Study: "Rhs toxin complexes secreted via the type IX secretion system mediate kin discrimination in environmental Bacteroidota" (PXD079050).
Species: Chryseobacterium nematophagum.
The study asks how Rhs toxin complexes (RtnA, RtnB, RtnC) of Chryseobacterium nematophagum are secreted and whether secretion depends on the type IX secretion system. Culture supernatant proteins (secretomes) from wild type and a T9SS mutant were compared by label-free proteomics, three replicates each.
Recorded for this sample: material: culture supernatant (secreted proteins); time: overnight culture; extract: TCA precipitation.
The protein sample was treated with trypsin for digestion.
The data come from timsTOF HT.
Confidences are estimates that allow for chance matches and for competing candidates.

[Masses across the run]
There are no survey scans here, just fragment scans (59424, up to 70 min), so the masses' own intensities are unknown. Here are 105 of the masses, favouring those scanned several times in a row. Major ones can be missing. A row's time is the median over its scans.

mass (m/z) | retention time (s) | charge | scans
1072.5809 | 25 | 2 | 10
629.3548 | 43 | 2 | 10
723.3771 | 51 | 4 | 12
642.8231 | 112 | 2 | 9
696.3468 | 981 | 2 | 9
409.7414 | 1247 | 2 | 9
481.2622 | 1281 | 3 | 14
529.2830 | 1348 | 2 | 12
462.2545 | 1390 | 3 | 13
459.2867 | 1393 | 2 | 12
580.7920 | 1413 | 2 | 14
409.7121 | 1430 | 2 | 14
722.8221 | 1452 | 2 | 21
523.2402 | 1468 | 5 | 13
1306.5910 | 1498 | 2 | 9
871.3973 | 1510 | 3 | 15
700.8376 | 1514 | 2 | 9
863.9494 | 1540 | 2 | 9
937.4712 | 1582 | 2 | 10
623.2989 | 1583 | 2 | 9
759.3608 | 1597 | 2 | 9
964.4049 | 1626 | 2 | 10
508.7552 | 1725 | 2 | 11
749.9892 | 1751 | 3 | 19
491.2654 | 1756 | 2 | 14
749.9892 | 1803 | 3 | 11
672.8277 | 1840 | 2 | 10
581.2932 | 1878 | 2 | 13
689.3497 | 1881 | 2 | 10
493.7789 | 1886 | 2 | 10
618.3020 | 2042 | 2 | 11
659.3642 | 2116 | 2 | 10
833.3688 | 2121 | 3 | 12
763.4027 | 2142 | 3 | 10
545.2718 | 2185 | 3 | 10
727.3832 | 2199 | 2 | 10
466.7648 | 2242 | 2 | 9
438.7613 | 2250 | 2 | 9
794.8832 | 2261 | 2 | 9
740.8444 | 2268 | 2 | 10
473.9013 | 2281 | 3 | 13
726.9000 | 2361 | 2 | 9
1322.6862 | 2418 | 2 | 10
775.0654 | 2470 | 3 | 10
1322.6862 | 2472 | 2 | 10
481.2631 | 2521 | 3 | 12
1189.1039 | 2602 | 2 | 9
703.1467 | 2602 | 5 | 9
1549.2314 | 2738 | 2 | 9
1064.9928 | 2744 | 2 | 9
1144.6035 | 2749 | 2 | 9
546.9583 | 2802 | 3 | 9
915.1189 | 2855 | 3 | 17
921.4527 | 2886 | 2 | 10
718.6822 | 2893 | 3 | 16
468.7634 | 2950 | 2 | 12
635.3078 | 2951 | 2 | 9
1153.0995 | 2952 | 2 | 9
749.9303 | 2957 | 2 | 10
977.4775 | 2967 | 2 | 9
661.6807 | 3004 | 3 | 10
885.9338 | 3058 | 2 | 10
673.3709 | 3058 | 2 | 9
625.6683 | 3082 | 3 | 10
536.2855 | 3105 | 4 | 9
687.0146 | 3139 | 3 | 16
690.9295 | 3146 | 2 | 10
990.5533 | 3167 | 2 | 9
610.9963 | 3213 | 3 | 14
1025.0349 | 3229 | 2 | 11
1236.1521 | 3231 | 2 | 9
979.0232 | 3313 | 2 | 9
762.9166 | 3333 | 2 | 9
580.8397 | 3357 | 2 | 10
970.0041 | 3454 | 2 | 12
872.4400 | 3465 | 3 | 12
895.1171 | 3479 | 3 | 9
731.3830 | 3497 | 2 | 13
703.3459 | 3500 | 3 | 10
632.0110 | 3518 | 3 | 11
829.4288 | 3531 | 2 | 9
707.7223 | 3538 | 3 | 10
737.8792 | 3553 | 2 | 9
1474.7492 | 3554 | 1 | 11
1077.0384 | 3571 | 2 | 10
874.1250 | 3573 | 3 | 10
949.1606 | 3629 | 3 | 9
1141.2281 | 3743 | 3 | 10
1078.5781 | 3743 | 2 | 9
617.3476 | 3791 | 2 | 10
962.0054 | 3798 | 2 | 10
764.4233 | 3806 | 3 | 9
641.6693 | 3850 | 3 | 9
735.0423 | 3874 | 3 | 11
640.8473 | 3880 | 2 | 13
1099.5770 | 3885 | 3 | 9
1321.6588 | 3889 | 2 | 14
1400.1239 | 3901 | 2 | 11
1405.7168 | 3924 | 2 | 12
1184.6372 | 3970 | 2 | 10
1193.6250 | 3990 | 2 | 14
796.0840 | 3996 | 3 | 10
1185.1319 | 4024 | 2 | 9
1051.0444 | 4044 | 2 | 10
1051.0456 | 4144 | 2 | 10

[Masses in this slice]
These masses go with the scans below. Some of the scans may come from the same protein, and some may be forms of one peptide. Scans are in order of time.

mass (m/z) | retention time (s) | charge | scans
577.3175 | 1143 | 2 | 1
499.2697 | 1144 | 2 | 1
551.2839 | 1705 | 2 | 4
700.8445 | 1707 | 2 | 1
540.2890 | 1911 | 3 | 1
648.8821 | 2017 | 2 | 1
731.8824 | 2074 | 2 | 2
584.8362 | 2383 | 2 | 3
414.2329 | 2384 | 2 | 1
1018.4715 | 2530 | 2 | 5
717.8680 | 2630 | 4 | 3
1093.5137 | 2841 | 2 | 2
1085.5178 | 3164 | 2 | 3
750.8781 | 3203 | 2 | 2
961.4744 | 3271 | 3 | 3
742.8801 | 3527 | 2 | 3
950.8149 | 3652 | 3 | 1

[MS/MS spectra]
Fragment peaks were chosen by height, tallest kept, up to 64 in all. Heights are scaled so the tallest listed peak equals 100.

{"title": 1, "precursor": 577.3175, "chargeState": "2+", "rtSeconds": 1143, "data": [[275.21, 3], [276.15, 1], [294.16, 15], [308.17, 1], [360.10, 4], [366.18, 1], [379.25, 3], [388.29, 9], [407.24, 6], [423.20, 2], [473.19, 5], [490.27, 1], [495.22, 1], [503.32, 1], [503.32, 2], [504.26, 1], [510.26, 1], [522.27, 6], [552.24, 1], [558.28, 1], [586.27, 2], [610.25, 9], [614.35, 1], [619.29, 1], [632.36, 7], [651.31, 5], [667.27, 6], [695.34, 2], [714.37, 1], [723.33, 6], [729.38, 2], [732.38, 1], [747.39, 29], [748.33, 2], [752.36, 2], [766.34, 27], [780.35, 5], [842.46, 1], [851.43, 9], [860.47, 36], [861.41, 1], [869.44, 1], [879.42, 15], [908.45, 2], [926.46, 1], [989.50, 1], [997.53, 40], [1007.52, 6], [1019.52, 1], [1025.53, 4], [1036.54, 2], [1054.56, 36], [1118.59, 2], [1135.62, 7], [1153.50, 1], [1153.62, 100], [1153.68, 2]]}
Candidates:
1. VGHIDEDLKK (99%)
Protein: 4-hydroxyphenylpyruvate dioxygenase (hppD, A0A3M7LBI0)
Assigned peaks: 1153.62 parent; 997.53 y8; 860.47 y7; 1054.56 y9; 747.39 y6; 766.34 b7; 294.16 b3; 879.42 b8; 851.43 a8; 388.29 y3; 632.36 y5; 522.27 b5; 1007.52 b9; 407.24 b4; 473.19 int(IDED); 651.31 b6; 360.10 int(DED); 275.21 y2; 379.25 a4; 748.33 b7-H2O; 423.20 int(GHID); 1036.54 y9-H2O; 729.38 y6-H2O; 504.26 b9^2+; 503.32 y4; 366.18 int(HID); 989.50 b9-H2O; 276.15 b3-H2O; 490.27 y8-H2O^2+; 861.41 b8-H2O; 308.17 y5-NH3^2+; 614.35 y5-H2O; 495.22 int(HIDE); 842.46 y7-H2O

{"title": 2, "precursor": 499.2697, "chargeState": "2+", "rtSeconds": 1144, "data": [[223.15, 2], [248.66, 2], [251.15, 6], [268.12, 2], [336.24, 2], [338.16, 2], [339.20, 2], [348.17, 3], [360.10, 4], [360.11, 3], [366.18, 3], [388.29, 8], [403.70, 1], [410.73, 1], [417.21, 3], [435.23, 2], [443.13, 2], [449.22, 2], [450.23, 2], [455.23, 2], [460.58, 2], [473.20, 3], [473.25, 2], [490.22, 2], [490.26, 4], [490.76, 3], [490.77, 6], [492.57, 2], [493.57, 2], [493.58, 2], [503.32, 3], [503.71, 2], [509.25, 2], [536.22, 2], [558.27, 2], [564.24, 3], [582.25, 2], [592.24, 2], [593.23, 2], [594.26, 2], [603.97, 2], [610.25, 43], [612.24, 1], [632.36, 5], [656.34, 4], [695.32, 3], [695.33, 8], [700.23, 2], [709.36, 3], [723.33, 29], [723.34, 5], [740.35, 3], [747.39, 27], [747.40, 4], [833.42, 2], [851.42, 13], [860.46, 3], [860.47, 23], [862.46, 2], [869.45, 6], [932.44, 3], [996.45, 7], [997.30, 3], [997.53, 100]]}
Compared with scan 1, the neutral mass is about 156.10 Da lighter. Recurring here: scan 1's y3, y4, y5, y6 and y7. Moved by the same mass: scan 1's b4 to 251.15 (b2 here), b5 to 366.18 (b3 here), b7 to 610.25 (b5 here), b8 to 723.33 (b6 here), b9 to 851.42 (b7 here).
Candidates:
1. HIDEDLKK (99%)
Protein: 4-hydroxyphenylpyruvate dioxygenase (hppD, A0A3M7LBI0)
Assigned peaks: 997.53 parent; 610.25 b5; 723.33 b6; 747.39 y6; 860.47 y7; 851.42 b7; 695.33 a6; 388.29 y3; 251.15 b2; 632.36 y5; 360.10 int(DED); 490.26 parent-H2O^2+; 366.18 b3; 348.17 b3-H2O; 417.21 b7-H2O^2+; 503.32 y4; 490.76 parent-NH3^2+; 592.24 b5-H2O; 223.15 a2; 833.42 b7-H2O; 582.25 a5

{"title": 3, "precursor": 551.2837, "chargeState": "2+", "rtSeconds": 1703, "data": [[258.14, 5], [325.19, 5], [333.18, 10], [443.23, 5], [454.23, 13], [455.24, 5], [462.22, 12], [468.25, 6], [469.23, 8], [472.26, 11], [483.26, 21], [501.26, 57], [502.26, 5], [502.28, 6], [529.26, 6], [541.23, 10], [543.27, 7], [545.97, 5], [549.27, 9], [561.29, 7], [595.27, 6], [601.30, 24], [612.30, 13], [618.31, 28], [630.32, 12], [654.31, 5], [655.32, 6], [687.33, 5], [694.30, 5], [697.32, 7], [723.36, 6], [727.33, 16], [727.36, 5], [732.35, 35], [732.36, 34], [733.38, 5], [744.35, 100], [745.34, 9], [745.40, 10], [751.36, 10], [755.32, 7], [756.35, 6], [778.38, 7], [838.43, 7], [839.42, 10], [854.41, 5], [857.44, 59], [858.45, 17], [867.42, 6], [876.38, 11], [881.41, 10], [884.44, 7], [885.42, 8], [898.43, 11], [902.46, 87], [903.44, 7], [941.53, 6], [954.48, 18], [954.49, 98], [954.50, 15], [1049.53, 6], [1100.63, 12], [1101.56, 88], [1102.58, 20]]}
Candidates:
1. FPINEPAEGK (99%)
Protein: 4-hydroxyphenylpyruvate dioxygenase (hppD, A0A3M7LBI0)
Assigned peaks: 744.35 y7; 954.49 y9; 1101.56 parent; 857.44 y8; 501.26 y5; 601.30 b5; 483.26 y5-H2O; 727.33 y7-NH3; 612.30 y6-H2O; 630.32 y6; 898.43 b8; 472.26 b4; 881.41 b8-NH3; 333.18 y3; 839.42 y8-H2O; 469.23 y9-NH3^2+; 325.19 int(PIN)
Probably co-isolated: SIGLNGVEGEK, 2+, precursor 551.79. Ions: 258.14 b3; 462.22 y4; 561.29 y5; 618.31 y6; 732.36 y7; 902.46 y9

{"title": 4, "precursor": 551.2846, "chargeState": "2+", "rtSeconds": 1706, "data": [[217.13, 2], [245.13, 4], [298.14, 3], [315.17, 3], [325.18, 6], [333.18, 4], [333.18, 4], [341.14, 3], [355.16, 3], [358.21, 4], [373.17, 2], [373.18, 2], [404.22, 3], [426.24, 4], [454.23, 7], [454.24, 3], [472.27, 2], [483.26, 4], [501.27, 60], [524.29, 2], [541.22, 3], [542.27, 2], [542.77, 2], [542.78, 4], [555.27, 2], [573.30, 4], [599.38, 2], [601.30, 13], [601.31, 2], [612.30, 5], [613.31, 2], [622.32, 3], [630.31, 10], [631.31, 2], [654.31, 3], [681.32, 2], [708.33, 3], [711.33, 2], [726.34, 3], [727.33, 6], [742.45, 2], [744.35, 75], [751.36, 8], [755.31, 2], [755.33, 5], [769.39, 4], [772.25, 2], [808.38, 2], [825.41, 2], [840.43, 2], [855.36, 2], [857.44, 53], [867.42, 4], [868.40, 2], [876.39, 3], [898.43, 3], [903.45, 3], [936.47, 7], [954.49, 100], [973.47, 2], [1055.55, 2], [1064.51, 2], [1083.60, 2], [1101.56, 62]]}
Same precursor as scan 3 and at about the same time. Recurring here: that scan's b5, b8, y3, y5, y6, y7, y8 and y9.
Candidates:
1. FPINEPAEGK (99%)
Protein: 4-hydroxyphenylpyruvate dioxygenase (hppD, A0A3M7LBI0)
Assigned peaks: 954.49 y9; 744.35 y7; 1101.56 parent; 501.27 y5; 857.44 y8; 601.30 b5; 630.31 y6; 936.47 y9-H2O; 325.18 int(PIN); 727.33 y7-NH3; 612.30 y6-H2O; 769.39 b7; 333.18 y3; 358.21 b3; 573.30 a5; 483.26 y5-H2O; 245.13 b2; 298.14 int(EPA); 898.43 b8; 315.17 y3-H2O; 341.14 int(NEP); 404.22 y4; 622.32 int(PINEPA); 355.16 int(PAEG); 726.34 y7-H2O; 542.77 parent-NH3^2+; 542.27 parent-H2O^2+; 681.32 b6-NH3

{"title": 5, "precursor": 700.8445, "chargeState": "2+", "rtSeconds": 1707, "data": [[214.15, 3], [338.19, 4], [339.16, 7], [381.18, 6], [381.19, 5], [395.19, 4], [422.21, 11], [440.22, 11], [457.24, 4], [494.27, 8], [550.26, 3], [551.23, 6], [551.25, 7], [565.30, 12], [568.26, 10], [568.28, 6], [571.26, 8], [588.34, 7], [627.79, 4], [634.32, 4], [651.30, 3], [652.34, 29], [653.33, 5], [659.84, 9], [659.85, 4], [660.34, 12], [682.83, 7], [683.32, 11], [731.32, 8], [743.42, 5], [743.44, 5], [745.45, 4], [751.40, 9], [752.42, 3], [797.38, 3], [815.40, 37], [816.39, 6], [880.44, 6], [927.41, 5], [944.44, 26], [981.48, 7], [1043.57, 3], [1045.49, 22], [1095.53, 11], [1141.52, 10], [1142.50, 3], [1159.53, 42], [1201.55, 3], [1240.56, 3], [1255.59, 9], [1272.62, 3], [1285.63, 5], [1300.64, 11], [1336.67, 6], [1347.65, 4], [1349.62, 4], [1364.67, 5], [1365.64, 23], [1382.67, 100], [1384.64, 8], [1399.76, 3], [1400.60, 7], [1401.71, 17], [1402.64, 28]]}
Candidates:
1. QINTEYSALM[Oxidation]SK (99%)
Protein: 4-hydroxyphenylpyruvate dioxygenase (hppD, A0A3M7LBI0)
Assigned peaks: 1159.53 y10; 815.40 y7; 652.34 y6; 944.44 y8; 1045.49 y9; 565.30 y5; 440.22 b4-NH3; 1095.53 y10-CH4SO; 1141.52 y10-H2O; 751.40 y7-CH4SO; 1255.59 y11-NH3; 571.26 y10-H2O^2+; 494.27 y4; 588.34 y6-CH4SO; 339.16 b3-NH3; 568.28 b5-H2O; 880.44 y8-CH4SO; 381.18 y3; 634.32 y6-H2O; 338.19 b3-H2O; 457.24 b4; 214.15 a2; 1272.62 y11; 797.38 y7-H2O; 1142.50 y10-NH3

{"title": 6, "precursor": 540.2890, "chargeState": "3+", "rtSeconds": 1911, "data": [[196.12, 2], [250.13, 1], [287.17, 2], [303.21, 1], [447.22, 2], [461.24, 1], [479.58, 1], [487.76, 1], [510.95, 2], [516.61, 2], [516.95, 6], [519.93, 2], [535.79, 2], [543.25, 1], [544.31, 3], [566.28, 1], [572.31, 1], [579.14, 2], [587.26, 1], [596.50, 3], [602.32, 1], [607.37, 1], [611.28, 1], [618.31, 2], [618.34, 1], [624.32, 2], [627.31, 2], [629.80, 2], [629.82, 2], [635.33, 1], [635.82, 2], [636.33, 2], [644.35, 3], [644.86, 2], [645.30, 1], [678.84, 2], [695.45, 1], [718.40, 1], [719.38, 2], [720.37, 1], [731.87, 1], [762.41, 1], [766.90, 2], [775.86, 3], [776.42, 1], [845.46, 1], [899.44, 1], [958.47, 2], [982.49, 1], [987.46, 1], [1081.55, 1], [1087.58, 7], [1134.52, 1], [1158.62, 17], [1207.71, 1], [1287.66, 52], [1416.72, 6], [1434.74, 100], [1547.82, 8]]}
Candidates:
1. ALFEALEREQEKR (99%)
Protein: 4-hydroxyphenylpyruvate dioxygenase (hppD, A0A3M7LBI0)
Assigned peaks: 1434.74 y11; 1287.66 y10; 1158.62 y9; 1547.82 y12; 1087.58 y8; 1416.72 y11-H2O; 516.61 y12^3+; 535.79 y8-NH3^2+; 635.82 y10-NH3^2+; 635.33 y10-H2O^2+; 543.25 int(EREQ); 845.46 y6; 303.21 y2; 461.24 b4

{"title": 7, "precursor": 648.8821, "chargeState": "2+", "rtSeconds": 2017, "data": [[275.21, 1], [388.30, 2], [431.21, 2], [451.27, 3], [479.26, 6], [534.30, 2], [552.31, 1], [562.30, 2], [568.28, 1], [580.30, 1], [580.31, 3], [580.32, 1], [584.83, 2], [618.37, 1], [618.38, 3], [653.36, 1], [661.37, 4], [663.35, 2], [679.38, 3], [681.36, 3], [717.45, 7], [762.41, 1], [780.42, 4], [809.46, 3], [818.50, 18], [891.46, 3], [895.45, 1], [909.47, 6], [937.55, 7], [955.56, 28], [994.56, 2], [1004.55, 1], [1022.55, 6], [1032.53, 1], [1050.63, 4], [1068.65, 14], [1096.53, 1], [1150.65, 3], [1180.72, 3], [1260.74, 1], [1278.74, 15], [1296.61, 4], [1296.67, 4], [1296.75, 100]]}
Candidates:
1. DIIHTVTELKK (99%)
Protein: 4-hydroxyphenylpyruvate dioxygenase (hppD, A0A3M7LBI0)
Assigned peaks: 1296.75 parent; 955.56 y8; 818.50 y7; 1068.65 y9; 937.55 y8-H2O; 717.45 y6; 909.47 b8; 1022.55 b9; 479.26 b4; 661.37 b6-H2O; 1050.63 y9-H2O; 780.42 b7; 679.38 b6; 580.31 b5; 891.46 b8-H2O; 1150.65 b10; 451.27 a4; 618.38 y5; 388.30 y3; 431.21 int(TVTE); 562.30 b5-H2O; 994.56 a9; 1004.55 b9-H2O; 762.41 b7-H2O; 275.21 y2

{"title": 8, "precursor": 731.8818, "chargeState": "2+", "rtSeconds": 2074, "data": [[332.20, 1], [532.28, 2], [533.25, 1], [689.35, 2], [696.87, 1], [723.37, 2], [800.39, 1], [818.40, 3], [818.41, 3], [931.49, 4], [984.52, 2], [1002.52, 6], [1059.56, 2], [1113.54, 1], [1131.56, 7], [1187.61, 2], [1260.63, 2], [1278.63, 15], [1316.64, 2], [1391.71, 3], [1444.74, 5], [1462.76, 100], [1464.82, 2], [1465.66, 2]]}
Compared with scan 6, this peptide measures about 156.10 Da lighter. Shifted by that mass: that scan's y6 to 689.35 (y5 here), y8 to 931.49 (y7 here), y9 to 1002.52 (y8 here), y10 to 1131.56 (y9 here), y11 to 1278.63 (y10 here).
Candidates:
1. ALFEALEREQEK (99%)
Protein: 4-hydroxyphenylpyruvate dioxygenase (hppD, A0A3M7LBI0)
Assigned peaks: 1462.76 parent; 1278.63 y10; 1131.56 y9; 1002.52 y8; 931.49 y7; 818.40 y6; 1391.71 y11; 689.35 y5; 532.28 b5; 723.37 parent-NH3^2+; 1260.63 y10-H2O; 1316.64 b11; 1059.56 b9; 1187.61 b10; 984.52 y8-H2O; 800.39 y6-H2O; 1113.54 y9-H2O; 332.20 b3; 533.25 y4

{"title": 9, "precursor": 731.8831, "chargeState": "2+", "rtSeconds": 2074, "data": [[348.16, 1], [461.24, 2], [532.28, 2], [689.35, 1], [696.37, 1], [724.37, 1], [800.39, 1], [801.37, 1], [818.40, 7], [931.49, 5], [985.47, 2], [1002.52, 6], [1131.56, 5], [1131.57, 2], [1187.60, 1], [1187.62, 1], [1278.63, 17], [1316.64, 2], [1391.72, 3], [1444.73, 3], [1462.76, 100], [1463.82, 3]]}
Same precursor as scan 8 and at about the same time. Shared peaks include that scan's b11, y5, y6, y7, y8, y9, y10 and y11.
Candidates:
1. ALFEALEREQEK (99%)
Protein: 4-hydroxyphenylpyruvate dioxygenase (hppD, A0A3M7LBI0)
Assigned peaks: 1462.76 parent; 1278.63 y10; 818.40 y6; 1002.52 y8; 931.49 y7; 1391.72 y11; 1131.57 y9; 461.24 b4; 532.28 b5; 1316.64 b11; 689.35 y5; 1187.60 b10; 696.37 y11^2+; 348.16 int(FEA); 800.39 y6-H2O; 801.37 y6-NH3

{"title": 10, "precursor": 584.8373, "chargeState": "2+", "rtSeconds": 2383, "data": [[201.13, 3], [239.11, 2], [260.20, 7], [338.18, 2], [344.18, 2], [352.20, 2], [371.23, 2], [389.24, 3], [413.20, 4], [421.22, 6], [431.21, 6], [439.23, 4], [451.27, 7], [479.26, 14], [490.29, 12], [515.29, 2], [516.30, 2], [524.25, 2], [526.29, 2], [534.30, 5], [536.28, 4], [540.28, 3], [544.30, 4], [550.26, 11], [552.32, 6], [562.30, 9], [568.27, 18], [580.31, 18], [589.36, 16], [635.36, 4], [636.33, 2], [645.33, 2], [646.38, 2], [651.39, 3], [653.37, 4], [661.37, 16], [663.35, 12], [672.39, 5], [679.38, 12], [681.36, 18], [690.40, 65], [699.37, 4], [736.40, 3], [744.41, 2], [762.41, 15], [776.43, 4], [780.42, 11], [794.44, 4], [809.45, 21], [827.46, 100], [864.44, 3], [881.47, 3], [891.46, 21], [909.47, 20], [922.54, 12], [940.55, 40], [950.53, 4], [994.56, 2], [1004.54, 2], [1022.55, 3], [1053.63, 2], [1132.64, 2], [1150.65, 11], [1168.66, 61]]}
Relative to scan 7, the neutral mass is about 128.09 Da lighter. Recurring here: that scan's b4, b5, b6, b7, b8 and b9. Shifted by that mass: that scan's y5 to 490.29 (y4 here), y6 to 589.36 (y5 here), y7 to 690.40 (y6 here), y8 to 827.46 (y7 here), y9 to 940.55 (y8 here).
Candidates:
1. DIIHTVTELK (99%)
Protein: 4-hydroxyphenylpyruvate dioxygenase (hppD, A0A3M7LBI0)
Assigned peaks: 827.46 y7; 690.40 y6; 1168.66 parent; 940.55 y8; 891.46 b8-H2O; 809.45 y7-H2O; 909.47 b8; 580.31 b5; 589.36 y5; 661.37 b6-H2O; 762.41 b7-H2O; 479.26 b4; 679.38 b6; 922.54 y8-H2O; 490.29 y4; 780.42 b7; 562.30 b5-H2O; 260.20 y2; 451.27 a4; 431.21 int(TVTE); 552.32 a5; 672.39 y6-H2O; 439.23 int(HTVT); 389.24 y3; 881.47 a8; 651.39 a6; 1022.55 b9; 201.13 a2; 1004.54 b9-H2O; 371.23 y3-H2O; 344.18 int(TEL); 994.56 a9; 1053.63 y9

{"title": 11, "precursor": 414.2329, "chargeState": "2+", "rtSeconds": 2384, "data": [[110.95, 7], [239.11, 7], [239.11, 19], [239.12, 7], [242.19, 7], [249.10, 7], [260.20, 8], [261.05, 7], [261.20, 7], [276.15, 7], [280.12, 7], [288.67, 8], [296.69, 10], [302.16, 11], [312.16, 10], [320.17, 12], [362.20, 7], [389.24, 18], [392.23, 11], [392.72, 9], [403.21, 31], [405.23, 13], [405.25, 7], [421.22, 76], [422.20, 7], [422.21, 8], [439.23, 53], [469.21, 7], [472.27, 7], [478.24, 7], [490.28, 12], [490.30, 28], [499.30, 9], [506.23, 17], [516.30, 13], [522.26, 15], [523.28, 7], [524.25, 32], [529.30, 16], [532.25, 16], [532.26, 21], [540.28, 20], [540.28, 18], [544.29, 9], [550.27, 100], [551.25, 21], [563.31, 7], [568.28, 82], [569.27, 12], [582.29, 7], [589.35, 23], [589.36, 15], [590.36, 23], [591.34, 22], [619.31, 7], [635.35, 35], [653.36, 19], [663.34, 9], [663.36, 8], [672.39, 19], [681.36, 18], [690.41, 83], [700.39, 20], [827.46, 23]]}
Against scan 10, the neutral mass is about 341.21 Da lighter. Shared peaks include that scan's y2, y3, y4, y5 and y6. Shifted by that mass: that scan's b9 to 681.36 (b6 here).
Candidates:
1. HTVTELK (99%)
Protein: 4-hydroxyphenylpyruvate dioxygenase (hppD, A0A3M7LBI0)
Assigned peaks: 550.27 b5-H2O; 690.41 y6; 568.28 b5; 421.22 b4-H2O; 439.23 b4; 589.35 y5; 653.36 a6; 672.39 y6-H2O; 239.11 b2; 389.24 y3; 540.28 a5; 681.36 b6; 405.23 parent-H2O^2+; 490.28 y4; 320.17 b3-H2O; 663.34 b6-H2O; 260.20 y2; 242.19 y2-H2O

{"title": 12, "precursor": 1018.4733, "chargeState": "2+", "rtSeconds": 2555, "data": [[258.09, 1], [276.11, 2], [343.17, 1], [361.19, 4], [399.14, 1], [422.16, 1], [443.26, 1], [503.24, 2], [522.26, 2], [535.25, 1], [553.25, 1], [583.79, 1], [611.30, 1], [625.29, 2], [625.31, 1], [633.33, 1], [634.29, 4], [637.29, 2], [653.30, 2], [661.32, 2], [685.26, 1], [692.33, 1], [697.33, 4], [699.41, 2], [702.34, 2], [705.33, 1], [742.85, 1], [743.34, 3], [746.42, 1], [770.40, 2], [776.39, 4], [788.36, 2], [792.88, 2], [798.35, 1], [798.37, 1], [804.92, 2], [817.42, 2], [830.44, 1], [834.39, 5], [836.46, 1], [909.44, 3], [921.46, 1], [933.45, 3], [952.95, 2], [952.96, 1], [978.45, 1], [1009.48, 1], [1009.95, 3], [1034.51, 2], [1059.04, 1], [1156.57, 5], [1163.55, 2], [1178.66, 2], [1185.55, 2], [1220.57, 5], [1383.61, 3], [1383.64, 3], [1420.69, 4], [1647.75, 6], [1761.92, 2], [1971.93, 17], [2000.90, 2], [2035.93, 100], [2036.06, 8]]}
Candidates:
1. MSGIYTYGETVHM[Oxidation]FVER (99%)
Protein: 4-hydroxyphenylpyruvate dioxygenase (hppD, A0A3M7LBI0)
Assigned peaks: 2035.93 parent; 1647.75 y13; 1220.57 y10; 834.39 y6; 1156.57 y10-CH4SO; 1420.69 y12-CH4SO; 697.33 y5; 1383.64 y11; 909.44 y15^2+; 1009.95 parent-NH3^2+; 933.45 y7; 1034.51 y8; 1163.55 y9; 770.40 y6-CH4SO; 276.11 b3; 653.30 b6; 952.95 y16^2+; 798.35 b7-H2O; 692.33 y11^2+; 1009.48 parent-H2O^2+; 742.85 y12^2+
Probably co-isolated: IDDAFVGEGVVVHPNIVEK, 2+, precursor 1019.04. Ions: 661.32 b6; 699.41 y6; 836.46 y7; 1761.92 b17

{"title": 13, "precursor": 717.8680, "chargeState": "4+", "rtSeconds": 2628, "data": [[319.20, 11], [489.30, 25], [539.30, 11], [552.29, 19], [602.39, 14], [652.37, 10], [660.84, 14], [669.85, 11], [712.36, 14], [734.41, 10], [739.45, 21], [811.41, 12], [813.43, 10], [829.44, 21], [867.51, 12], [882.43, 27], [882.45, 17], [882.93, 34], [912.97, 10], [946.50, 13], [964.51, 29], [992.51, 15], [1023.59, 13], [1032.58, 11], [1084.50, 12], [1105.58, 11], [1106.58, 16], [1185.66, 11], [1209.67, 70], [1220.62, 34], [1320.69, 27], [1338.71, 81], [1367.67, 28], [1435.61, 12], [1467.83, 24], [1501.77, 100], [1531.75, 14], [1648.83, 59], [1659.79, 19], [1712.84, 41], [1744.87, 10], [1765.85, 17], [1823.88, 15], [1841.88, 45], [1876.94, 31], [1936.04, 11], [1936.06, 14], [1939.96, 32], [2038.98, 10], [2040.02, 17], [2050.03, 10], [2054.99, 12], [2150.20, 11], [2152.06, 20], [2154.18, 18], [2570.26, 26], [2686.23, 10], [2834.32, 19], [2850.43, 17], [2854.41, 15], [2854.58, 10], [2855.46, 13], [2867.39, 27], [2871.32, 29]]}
Candidates:
1. KKSQVEEYLDFYEGEGVQHIAVATK (99%)
Protein: 4-hydroxyphenylpyruvate dioxygenase (hppD, A0A3M7LBI0)
Assigned peaks: 1501.77 y14; 1338.71 y13; 1209.67 y12; 1648.83 y15; 882.93 y16^2+ isotope; 1220.62 b10; 1876.94 y17; 964.51 a8; 1367.67 b11; 882.43 y16^2+; 1320.69 y13-H2O; 489.30 y5; 829.44 b7; 739.45 y7; 1659.79 b13; 2040.02 y18; 992.51 b8; 660.84 y13-H2O^2+; 602.39 y6; 1023.59 y10; 867.51 y8; 669.85 y13^2+; 1105.58 b9; 319.20 y3

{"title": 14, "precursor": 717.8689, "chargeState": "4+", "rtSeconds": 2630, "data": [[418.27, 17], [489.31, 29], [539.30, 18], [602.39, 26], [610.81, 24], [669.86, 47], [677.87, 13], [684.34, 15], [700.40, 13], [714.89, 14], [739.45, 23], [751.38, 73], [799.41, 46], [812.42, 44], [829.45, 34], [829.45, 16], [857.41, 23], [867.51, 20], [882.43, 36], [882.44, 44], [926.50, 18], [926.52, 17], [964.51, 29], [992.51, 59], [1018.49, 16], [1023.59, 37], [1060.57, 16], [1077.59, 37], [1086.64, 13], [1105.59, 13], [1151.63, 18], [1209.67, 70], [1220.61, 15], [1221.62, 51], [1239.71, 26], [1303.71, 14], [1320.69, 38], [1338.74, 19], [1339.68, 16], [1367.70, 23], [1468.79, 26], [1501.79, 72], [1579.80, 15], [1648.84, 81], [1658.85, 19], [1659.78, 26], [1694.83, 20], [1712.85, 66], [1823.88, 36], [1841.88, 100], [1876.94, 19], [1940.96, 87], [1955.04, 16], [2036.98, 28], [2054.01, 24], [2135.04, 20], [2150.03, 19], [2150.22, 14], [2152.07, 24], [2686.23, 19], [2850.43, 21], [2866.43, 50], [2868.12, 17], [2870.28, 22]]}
Same precursor as scan 13 and at about the same time. Recurring here: scan 13's y8, y10, y12, y13^2+, y14, y15, y16^2+ and y17.
Candidates:
1. KKSQVEEYLDFYEGEGVQHIAVATK (99%)
Protein: 4-hydroxyphenylpyruvate dioxygenase (hppD, A0A3M7LBI0)
Assigned peaks: 1648.84 y15; 751.38 y14^2+; 1501.79 y14; 1209.67 y12; 992.51 b8; 669.86 y13^2+; 812.42 b7-NH3; 1320.69 y13-H2O; 1077.59 a9; 1023.59 y10; 882.43 y16^2+; 829.45 b7; 489.31 y5; 964.51 a8; 602.39 y6; 1659.78 b13; 610.81 b10^2+; 739.45 y7; 1367.70 b11; 867.51 y8; 1876.94 y17; 418.27 y4; 684.34 b11^2+; 1220.61 b10; 1105.59 b9; 700.40 b6

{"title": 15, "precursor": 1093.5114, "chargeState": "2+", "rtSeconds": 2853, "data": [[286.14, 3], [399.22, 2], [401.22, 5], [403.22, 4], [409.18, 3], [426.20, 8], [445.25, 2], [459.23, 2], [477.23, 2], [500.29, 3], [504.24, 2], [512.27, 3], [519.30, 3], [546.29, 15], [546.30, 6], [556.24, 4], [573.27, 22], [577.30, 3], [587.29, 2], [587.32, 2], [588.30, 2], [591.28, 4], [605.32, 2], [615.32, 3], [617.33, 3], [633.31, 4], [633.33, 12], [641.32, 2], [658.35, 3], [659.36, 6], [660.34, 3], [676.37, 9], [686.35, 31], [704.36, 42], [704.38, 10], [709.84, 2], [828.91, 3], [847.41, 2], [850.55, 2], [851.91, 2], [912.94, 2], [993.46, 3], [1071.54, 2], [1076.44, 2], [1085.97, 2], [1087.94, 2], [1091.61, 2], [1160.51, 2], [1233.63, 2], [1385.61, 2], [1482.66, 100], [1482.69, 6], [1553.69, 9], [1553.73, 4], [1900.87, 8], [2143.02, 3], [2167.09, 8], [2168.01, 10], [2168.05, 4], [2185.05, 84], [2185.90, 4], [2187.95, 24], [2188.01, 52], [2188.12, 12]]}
Candidates:
1. GVEFLSAPPEAYYDM[Oxidation]VPER (90%)
Protein: 4-hydroxyphenylpyruvate dioxygenase (hppD, A0A3M7LBI0)
Assigned peaks: 1482.66 y12; 704.36 b7; 686.35 b7-H2O; 546.29 b5; 633.33 b6; 676.37 a7; 1553.69 y13; 1900.87 y16; 401.22 y3; 615.32 b6-H2O; 286.14 b3; 500.29 y4; 1385.61 y11; 477.23 int(EFLS)

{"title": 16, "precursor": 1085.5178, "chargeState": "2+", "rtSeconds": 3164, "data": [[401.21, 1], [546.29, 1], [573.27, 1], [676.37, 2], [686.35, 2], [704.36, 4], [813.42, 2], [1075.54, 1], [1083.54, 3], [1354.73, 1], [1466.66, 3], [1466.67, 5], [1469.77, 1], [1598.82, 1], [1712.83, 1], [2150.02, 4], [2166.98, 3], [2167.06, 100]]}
Relative to scan 15, this peptide measures about 15.99 Da lighter. Recurring here: scan 15's b5, b7 and y3. Shifted by that mass: that scan's y12 to 1466.66.
Candidates:
1. GVEFLSAPPEAYYDMVPER (60%)
Protein: 4-hydroxyphenylpyruvate dioxygenase (hppD, A0A3M7LBI0), if the peptide is right
Assigned peaks: 704.36 b7; 1466.66 y12; 686.35 b7-H2O; 676.37 a7; 401.21 y3; 546.29 b5

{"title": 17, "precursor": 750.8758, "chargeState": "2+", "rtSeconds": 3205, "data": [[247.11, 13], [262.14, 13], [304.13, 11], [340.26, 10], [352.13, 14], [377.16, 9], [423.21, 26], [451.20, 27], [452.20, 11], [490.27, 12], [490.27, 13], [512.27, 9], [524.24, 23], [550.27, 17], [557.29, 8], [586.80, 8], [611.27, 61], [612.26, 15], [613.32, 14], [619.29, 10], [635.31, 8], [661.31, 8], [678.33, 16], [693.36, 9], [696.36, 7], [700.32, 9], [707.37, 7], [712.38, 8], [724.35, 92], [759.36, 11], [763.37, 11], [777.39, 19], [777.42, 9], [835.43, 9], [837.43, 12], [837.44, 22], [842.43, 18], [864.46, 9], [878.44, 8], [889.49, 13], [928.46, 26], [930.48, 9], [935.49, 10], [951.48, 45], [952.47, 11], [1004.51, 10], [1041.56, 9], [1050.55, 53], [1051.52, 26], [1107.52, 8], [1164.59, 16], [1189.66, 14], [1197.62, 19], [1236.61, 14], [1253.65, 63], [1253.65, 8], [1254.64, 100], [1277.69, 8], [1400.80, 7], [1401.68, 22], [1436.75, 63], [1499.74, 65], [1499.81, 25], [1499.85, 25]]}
Candidates:
1. VM[Oxidation]GFVNILSFDDK (99%)
Protein: 4-hydroxyphenylpyruvate dioxygenase (hppD, A0A3M7LBI0)
Assigned peaks: 1254.64 y11; 724.35 y6; 611.27 y5; 1050.55 y9; 951.48 y8; 451.20 b4; 524.24 y4; 1401.68 y12; 837.44 y7; 1197.62 y10; 777.39 b7; 550.27 b5; 352.13 int(M[Oxidation]GF); 1236.61 y11-H2O; 247.11 b2; 262.14 y2; 304.13 b3; 377.16 y3

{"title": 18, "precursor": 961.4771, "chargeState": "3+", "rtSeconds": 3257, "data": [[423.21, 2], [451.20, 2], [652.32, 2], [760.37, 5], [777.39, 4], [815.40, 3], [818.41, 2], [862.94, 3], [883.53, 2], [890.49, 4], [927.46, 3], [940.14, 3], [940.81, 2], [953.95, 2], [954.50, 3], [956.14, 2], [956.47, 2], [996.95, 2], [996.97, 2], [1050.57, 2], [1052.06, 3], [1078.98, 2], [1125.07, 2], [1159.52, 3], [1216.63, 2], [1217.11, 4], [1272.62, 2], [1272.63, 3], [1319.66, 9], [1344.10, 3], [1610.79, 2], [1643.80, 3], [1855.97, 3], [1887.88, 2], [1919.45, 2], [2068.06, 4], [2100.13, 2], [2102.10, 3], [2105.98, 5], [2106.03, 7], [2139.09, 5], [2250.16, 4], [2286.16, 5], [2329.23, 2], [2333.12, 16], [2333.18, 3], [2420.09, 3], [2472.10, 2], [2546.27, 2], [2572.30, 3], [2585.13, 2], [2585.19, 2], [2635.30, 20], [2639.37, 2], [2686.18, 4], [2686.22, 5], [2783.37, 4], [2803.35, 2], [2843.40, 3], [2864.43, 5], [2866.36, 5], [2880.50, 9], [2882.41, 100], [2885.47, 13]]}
Relative to scan 17, the neutral mass is about 1381.67 Da heavier. Recurring here: scan 17's b4 and b7. Moved by the same mass: scan 17's y2 to 1643.80 (y14 here), y6 to 2105.98 (y18 here), y8 to 2333.12 (y20 here), y12 to 2783.37 (y24 here).
Candidates:
1. VM[Oxidation]GFVNILSFDDKQINTEYSALM[Oxidation]SK (90%)
Protein: 4-hydroxyphenylpyruvate dioxygenase (hppD, A0A3M7LBI0)
Assigned peaks: 2882.41 parent; 2333.12 y20; 760.37 b7-NH3; 2105.98 y18; 2783.37 y24; 2068.06 b18; 890.49 b8; 777.39 b7; 1159.52 y10; 1643.80 y14; 940.14 parent-CH4SO^3+; 2572.30 y23-CH4SO; 815.40 y7; 451.20 b4; 1610.79 b14; 1272.62 y11; 996.97 y17^2+; 1887.88 y16-H2O; 1216.63 y21^2+; 423.21 a4

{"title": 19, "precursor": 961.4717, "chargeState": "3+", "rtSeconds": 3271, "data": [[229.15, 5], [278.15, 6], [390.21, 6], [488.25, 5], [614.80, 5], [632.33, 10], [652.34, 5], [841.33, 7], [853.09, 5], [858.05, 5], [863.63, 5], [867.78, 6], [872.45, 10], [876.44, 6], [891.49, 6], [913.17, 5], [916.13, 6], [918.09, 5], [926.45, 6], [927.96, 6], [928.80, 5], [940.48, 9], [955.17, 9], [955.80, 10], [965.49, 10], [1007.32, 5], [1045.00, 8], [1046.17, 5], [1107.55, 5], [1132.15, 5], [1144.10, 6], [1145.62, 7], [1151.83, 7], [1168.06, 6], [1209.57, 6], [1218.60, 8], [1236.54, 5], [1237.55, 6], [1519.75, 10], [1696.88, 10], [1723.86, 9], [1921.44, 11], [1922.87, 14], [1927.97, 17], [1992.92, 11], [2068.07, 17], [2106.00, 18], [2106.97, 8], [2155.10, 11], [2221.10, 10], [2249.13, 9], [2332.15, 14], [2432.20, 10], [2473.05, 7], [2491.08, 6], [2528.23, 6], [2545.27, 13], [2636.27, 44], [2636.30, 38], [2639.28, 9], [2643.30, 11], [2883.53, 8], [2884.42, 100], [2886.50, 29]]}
Relative to scan 17, this peptide measures about 1381.66 Da heavier. Shifted by that mass: scan 17's y5 to 1992.92 (y17 here), y6 to 2106.00 (y18 here), y9 to 2432.20 (y21 here), y11 to 2636.30 (y23 here).
Candidates:
1. VM[Oxidation]GFVNILSFDDKQINTEYSALM[Oxidation]SK (90%)
Protein: 4-hydroxyphenylpyruvate dioxygenase (hppD, A0A3M7LBI0)
Assigned peaks: 2636.30 y23; 2106.00 y18; 1992.92 y17; 2155.10 y19-CH4SO; 2432.20 y21; 872.45 b8-H2O; 955.80 parent-NH3^3+; 1723.86 b15; 1045.00 y18-NH3^2+; 652.34 y6; 1107.55 b10-NH3

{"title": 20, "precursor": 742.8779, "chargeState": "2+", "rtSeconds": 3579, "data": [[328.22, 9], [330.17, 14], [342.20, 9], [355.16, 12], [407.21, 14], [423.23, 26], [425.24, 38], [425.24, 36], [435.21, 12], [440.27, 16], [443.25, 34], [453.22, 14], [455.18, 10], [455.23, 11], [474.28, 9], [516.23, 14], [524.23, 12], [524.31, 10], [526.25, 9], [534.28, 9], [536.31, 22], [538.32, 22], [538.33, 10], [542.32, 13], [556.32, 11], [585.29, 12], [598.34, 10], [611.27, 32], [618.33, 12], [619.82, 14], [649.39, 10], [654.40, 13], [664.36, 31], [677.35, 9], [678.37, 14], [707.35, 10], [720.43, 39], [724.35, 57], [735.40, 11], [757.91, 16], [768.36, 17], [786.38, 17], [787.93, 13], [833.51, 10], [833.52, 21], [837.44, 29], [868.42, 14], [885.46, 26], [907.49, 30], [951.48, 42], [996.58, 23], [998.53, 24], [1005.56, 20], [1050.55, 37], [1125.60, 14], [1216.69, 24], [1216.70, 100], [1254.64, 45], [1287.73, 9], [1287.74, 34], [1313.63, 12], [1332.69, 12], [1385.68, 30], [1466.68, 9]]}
Against scan 17, the neutral mass is about 16.00 Da lighter. Shared peaks include that scan's y4, y5, y6, y7, y8, y9 and y11. Moved by the same mass: that scan's b4 to 435.21, b5 to 534.28, y12 to 1385.68.
Candidates:
1. VMGFVNILSFDDK (99%)
Protein: 4-hydroxyphenylpyruvate dioxygenase (hppD, A0A3M7LBI0)
Assigned peaks: 724.35 y6; 1254.64 y11; 951.48 y8; 1050.55 y9; 611.27 y5; 1385.68 y12; 837.44 y7; 524.23 y4; 435.21 b4; 534.28 b5
Probably co-isolated: IDLTIVGPEAPLVAGLKDEFK, 3+, precursor 742.42. Ions: 423.23 y3; 443.25 b4; 907.49 y8; 1216.70 y11; 1287.74 y12

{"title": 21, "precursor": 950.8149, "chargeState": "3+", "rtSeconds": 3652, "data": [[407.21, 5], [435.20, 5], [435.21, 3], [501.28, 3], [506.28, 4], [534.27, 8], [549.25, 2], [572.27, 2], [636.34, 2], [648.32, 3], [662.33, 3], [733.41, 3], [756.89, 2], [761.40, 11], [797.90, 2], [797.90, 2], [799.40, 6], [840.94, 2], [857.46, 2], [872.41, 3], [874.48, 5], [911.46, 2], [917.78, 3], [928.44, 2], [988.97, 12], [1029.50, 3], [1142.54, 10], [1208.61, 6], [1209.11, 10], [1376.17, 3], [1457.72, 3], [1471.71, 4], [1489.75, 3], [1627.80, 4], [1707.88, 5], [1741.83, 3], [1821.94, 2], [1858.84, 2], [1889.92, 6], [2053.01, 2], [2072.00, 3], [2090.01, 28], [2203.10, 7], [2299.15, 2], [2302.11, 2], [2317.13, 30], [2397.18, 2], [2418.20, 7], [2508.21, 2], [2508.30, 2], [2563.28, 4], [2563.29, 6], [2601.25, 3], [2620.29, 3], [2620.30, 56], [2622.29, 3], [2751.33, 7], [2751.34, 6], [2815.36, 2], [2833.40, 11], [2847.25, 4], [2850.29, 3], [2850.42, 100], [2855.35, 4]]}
Against scan 20, this peptide measures about 1365.68 Da heavier. The peaks in common include scan 20's b4 and b5. Moved by the same mass: that scan's y4 to 1889.92 (y16 here), y6 to 2090.01 (y18 here), y7 to 2203.10 (y19 here), y8 to 2317.13 (y20 here), y11 to 2620.30 (y23 here).
Candidates:
1. VMGFVNILSFDDKQINTEYSALMSK (99%)
Protein: 4-hydroxyphenylpyruvate dioxygenase (hppD, A0A3M7LBI0)
Assigned peaks: 2850.42 parent; 2620.30 y23; 2317.13 y20; 2090.01 y18; 988.97 y17^2+; 761.40 b7; 1142.54 b20-H2O^2+; 1209.11 y21^2+ isotope; 534.27 b5; 2203.10 y19; 2751.33 y24; 1889.92 y16; 1208.61 y21^2+; 799.40 y7; 874.48 b8; 407.21 a4; 1707.88 b15; 2563.28 y22; 506.28 a5; 1627.80 y14; 1376.17 y24^2+; 435.21 b4; 2072.00 y18-H2O; 1029.50 y9; 917.78 y24^3+; 648.32 b6; 733.41 a7; 636.34 y6; 1821.94 b16; 857.46 b8-NH3; 572.27 y10^2+; 928.44 y8; 2299.15 y20-H2O; 2302.11 b20; 756.89 y13^2+; 911.46 b16^2+; 797.90 b14^2+

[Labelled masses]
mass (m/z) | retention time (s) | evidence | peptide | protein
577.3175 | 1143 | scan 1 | VGHIDEDLKK | hppD
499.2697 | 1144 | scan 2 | HIDEDLKK | hppD
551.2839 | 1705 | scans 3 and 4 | FPINEPAEGK | hppD
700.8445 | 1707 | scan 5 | QINTEYSALM[Oxidation]SK | hppD
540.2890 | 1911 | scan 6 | ALFEALEREQEKR | hppD
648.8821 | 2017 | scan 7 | DIIHTVTELKK | hppD
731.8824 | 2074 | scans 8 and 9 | ALFEALEREQEK | hppD
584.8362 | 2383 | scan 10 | DIIHTVTELK | hppD
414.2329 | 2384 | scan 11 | HTVTELK | hppD
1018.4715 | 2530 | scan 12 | MSGIYTYGETVHM[Oxidation]FVER | hppD
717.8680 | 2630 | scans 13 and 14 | KKSQVEEYLDFYEGEGVQHIAVATK | hppD
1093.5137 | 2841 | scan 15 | GVEFLSAPPEAYYDM[Oxidation]VPER | hppD
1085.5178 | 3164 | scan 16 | GVEFLSAPPEAYYDMVPER (uncertain) | hppD, if the peptide is right
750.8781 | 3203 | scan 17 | VM[Oxidation]GFVNILSFDDK | hppD
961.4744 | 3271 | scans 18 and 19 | VM[Oxidation]GFVNILSFDDKQINTEYSALM[Oxidation]SK | hppD
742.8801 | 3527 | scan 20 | VMGFVNILSFDDK | hppD
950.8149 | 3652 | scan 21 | VMGFVNILSFDDKQINTEYSALMSK | hppD

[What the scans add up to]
- Scans 1, 2, 3, 4, 5, 6, 7, 8, 9, 10, 11, 12, 13, 14, 15, 17, 18, 19, 20 and 21: 14 peptides of 4-hydroxyphenylpyruvate dioxygenase (hppD, A0A3M7LBI0). These scans cover residues 135-151, 201-225, 236-281, 283-311 and 361-373 of its 376 residues. Scan 16 may belong here too.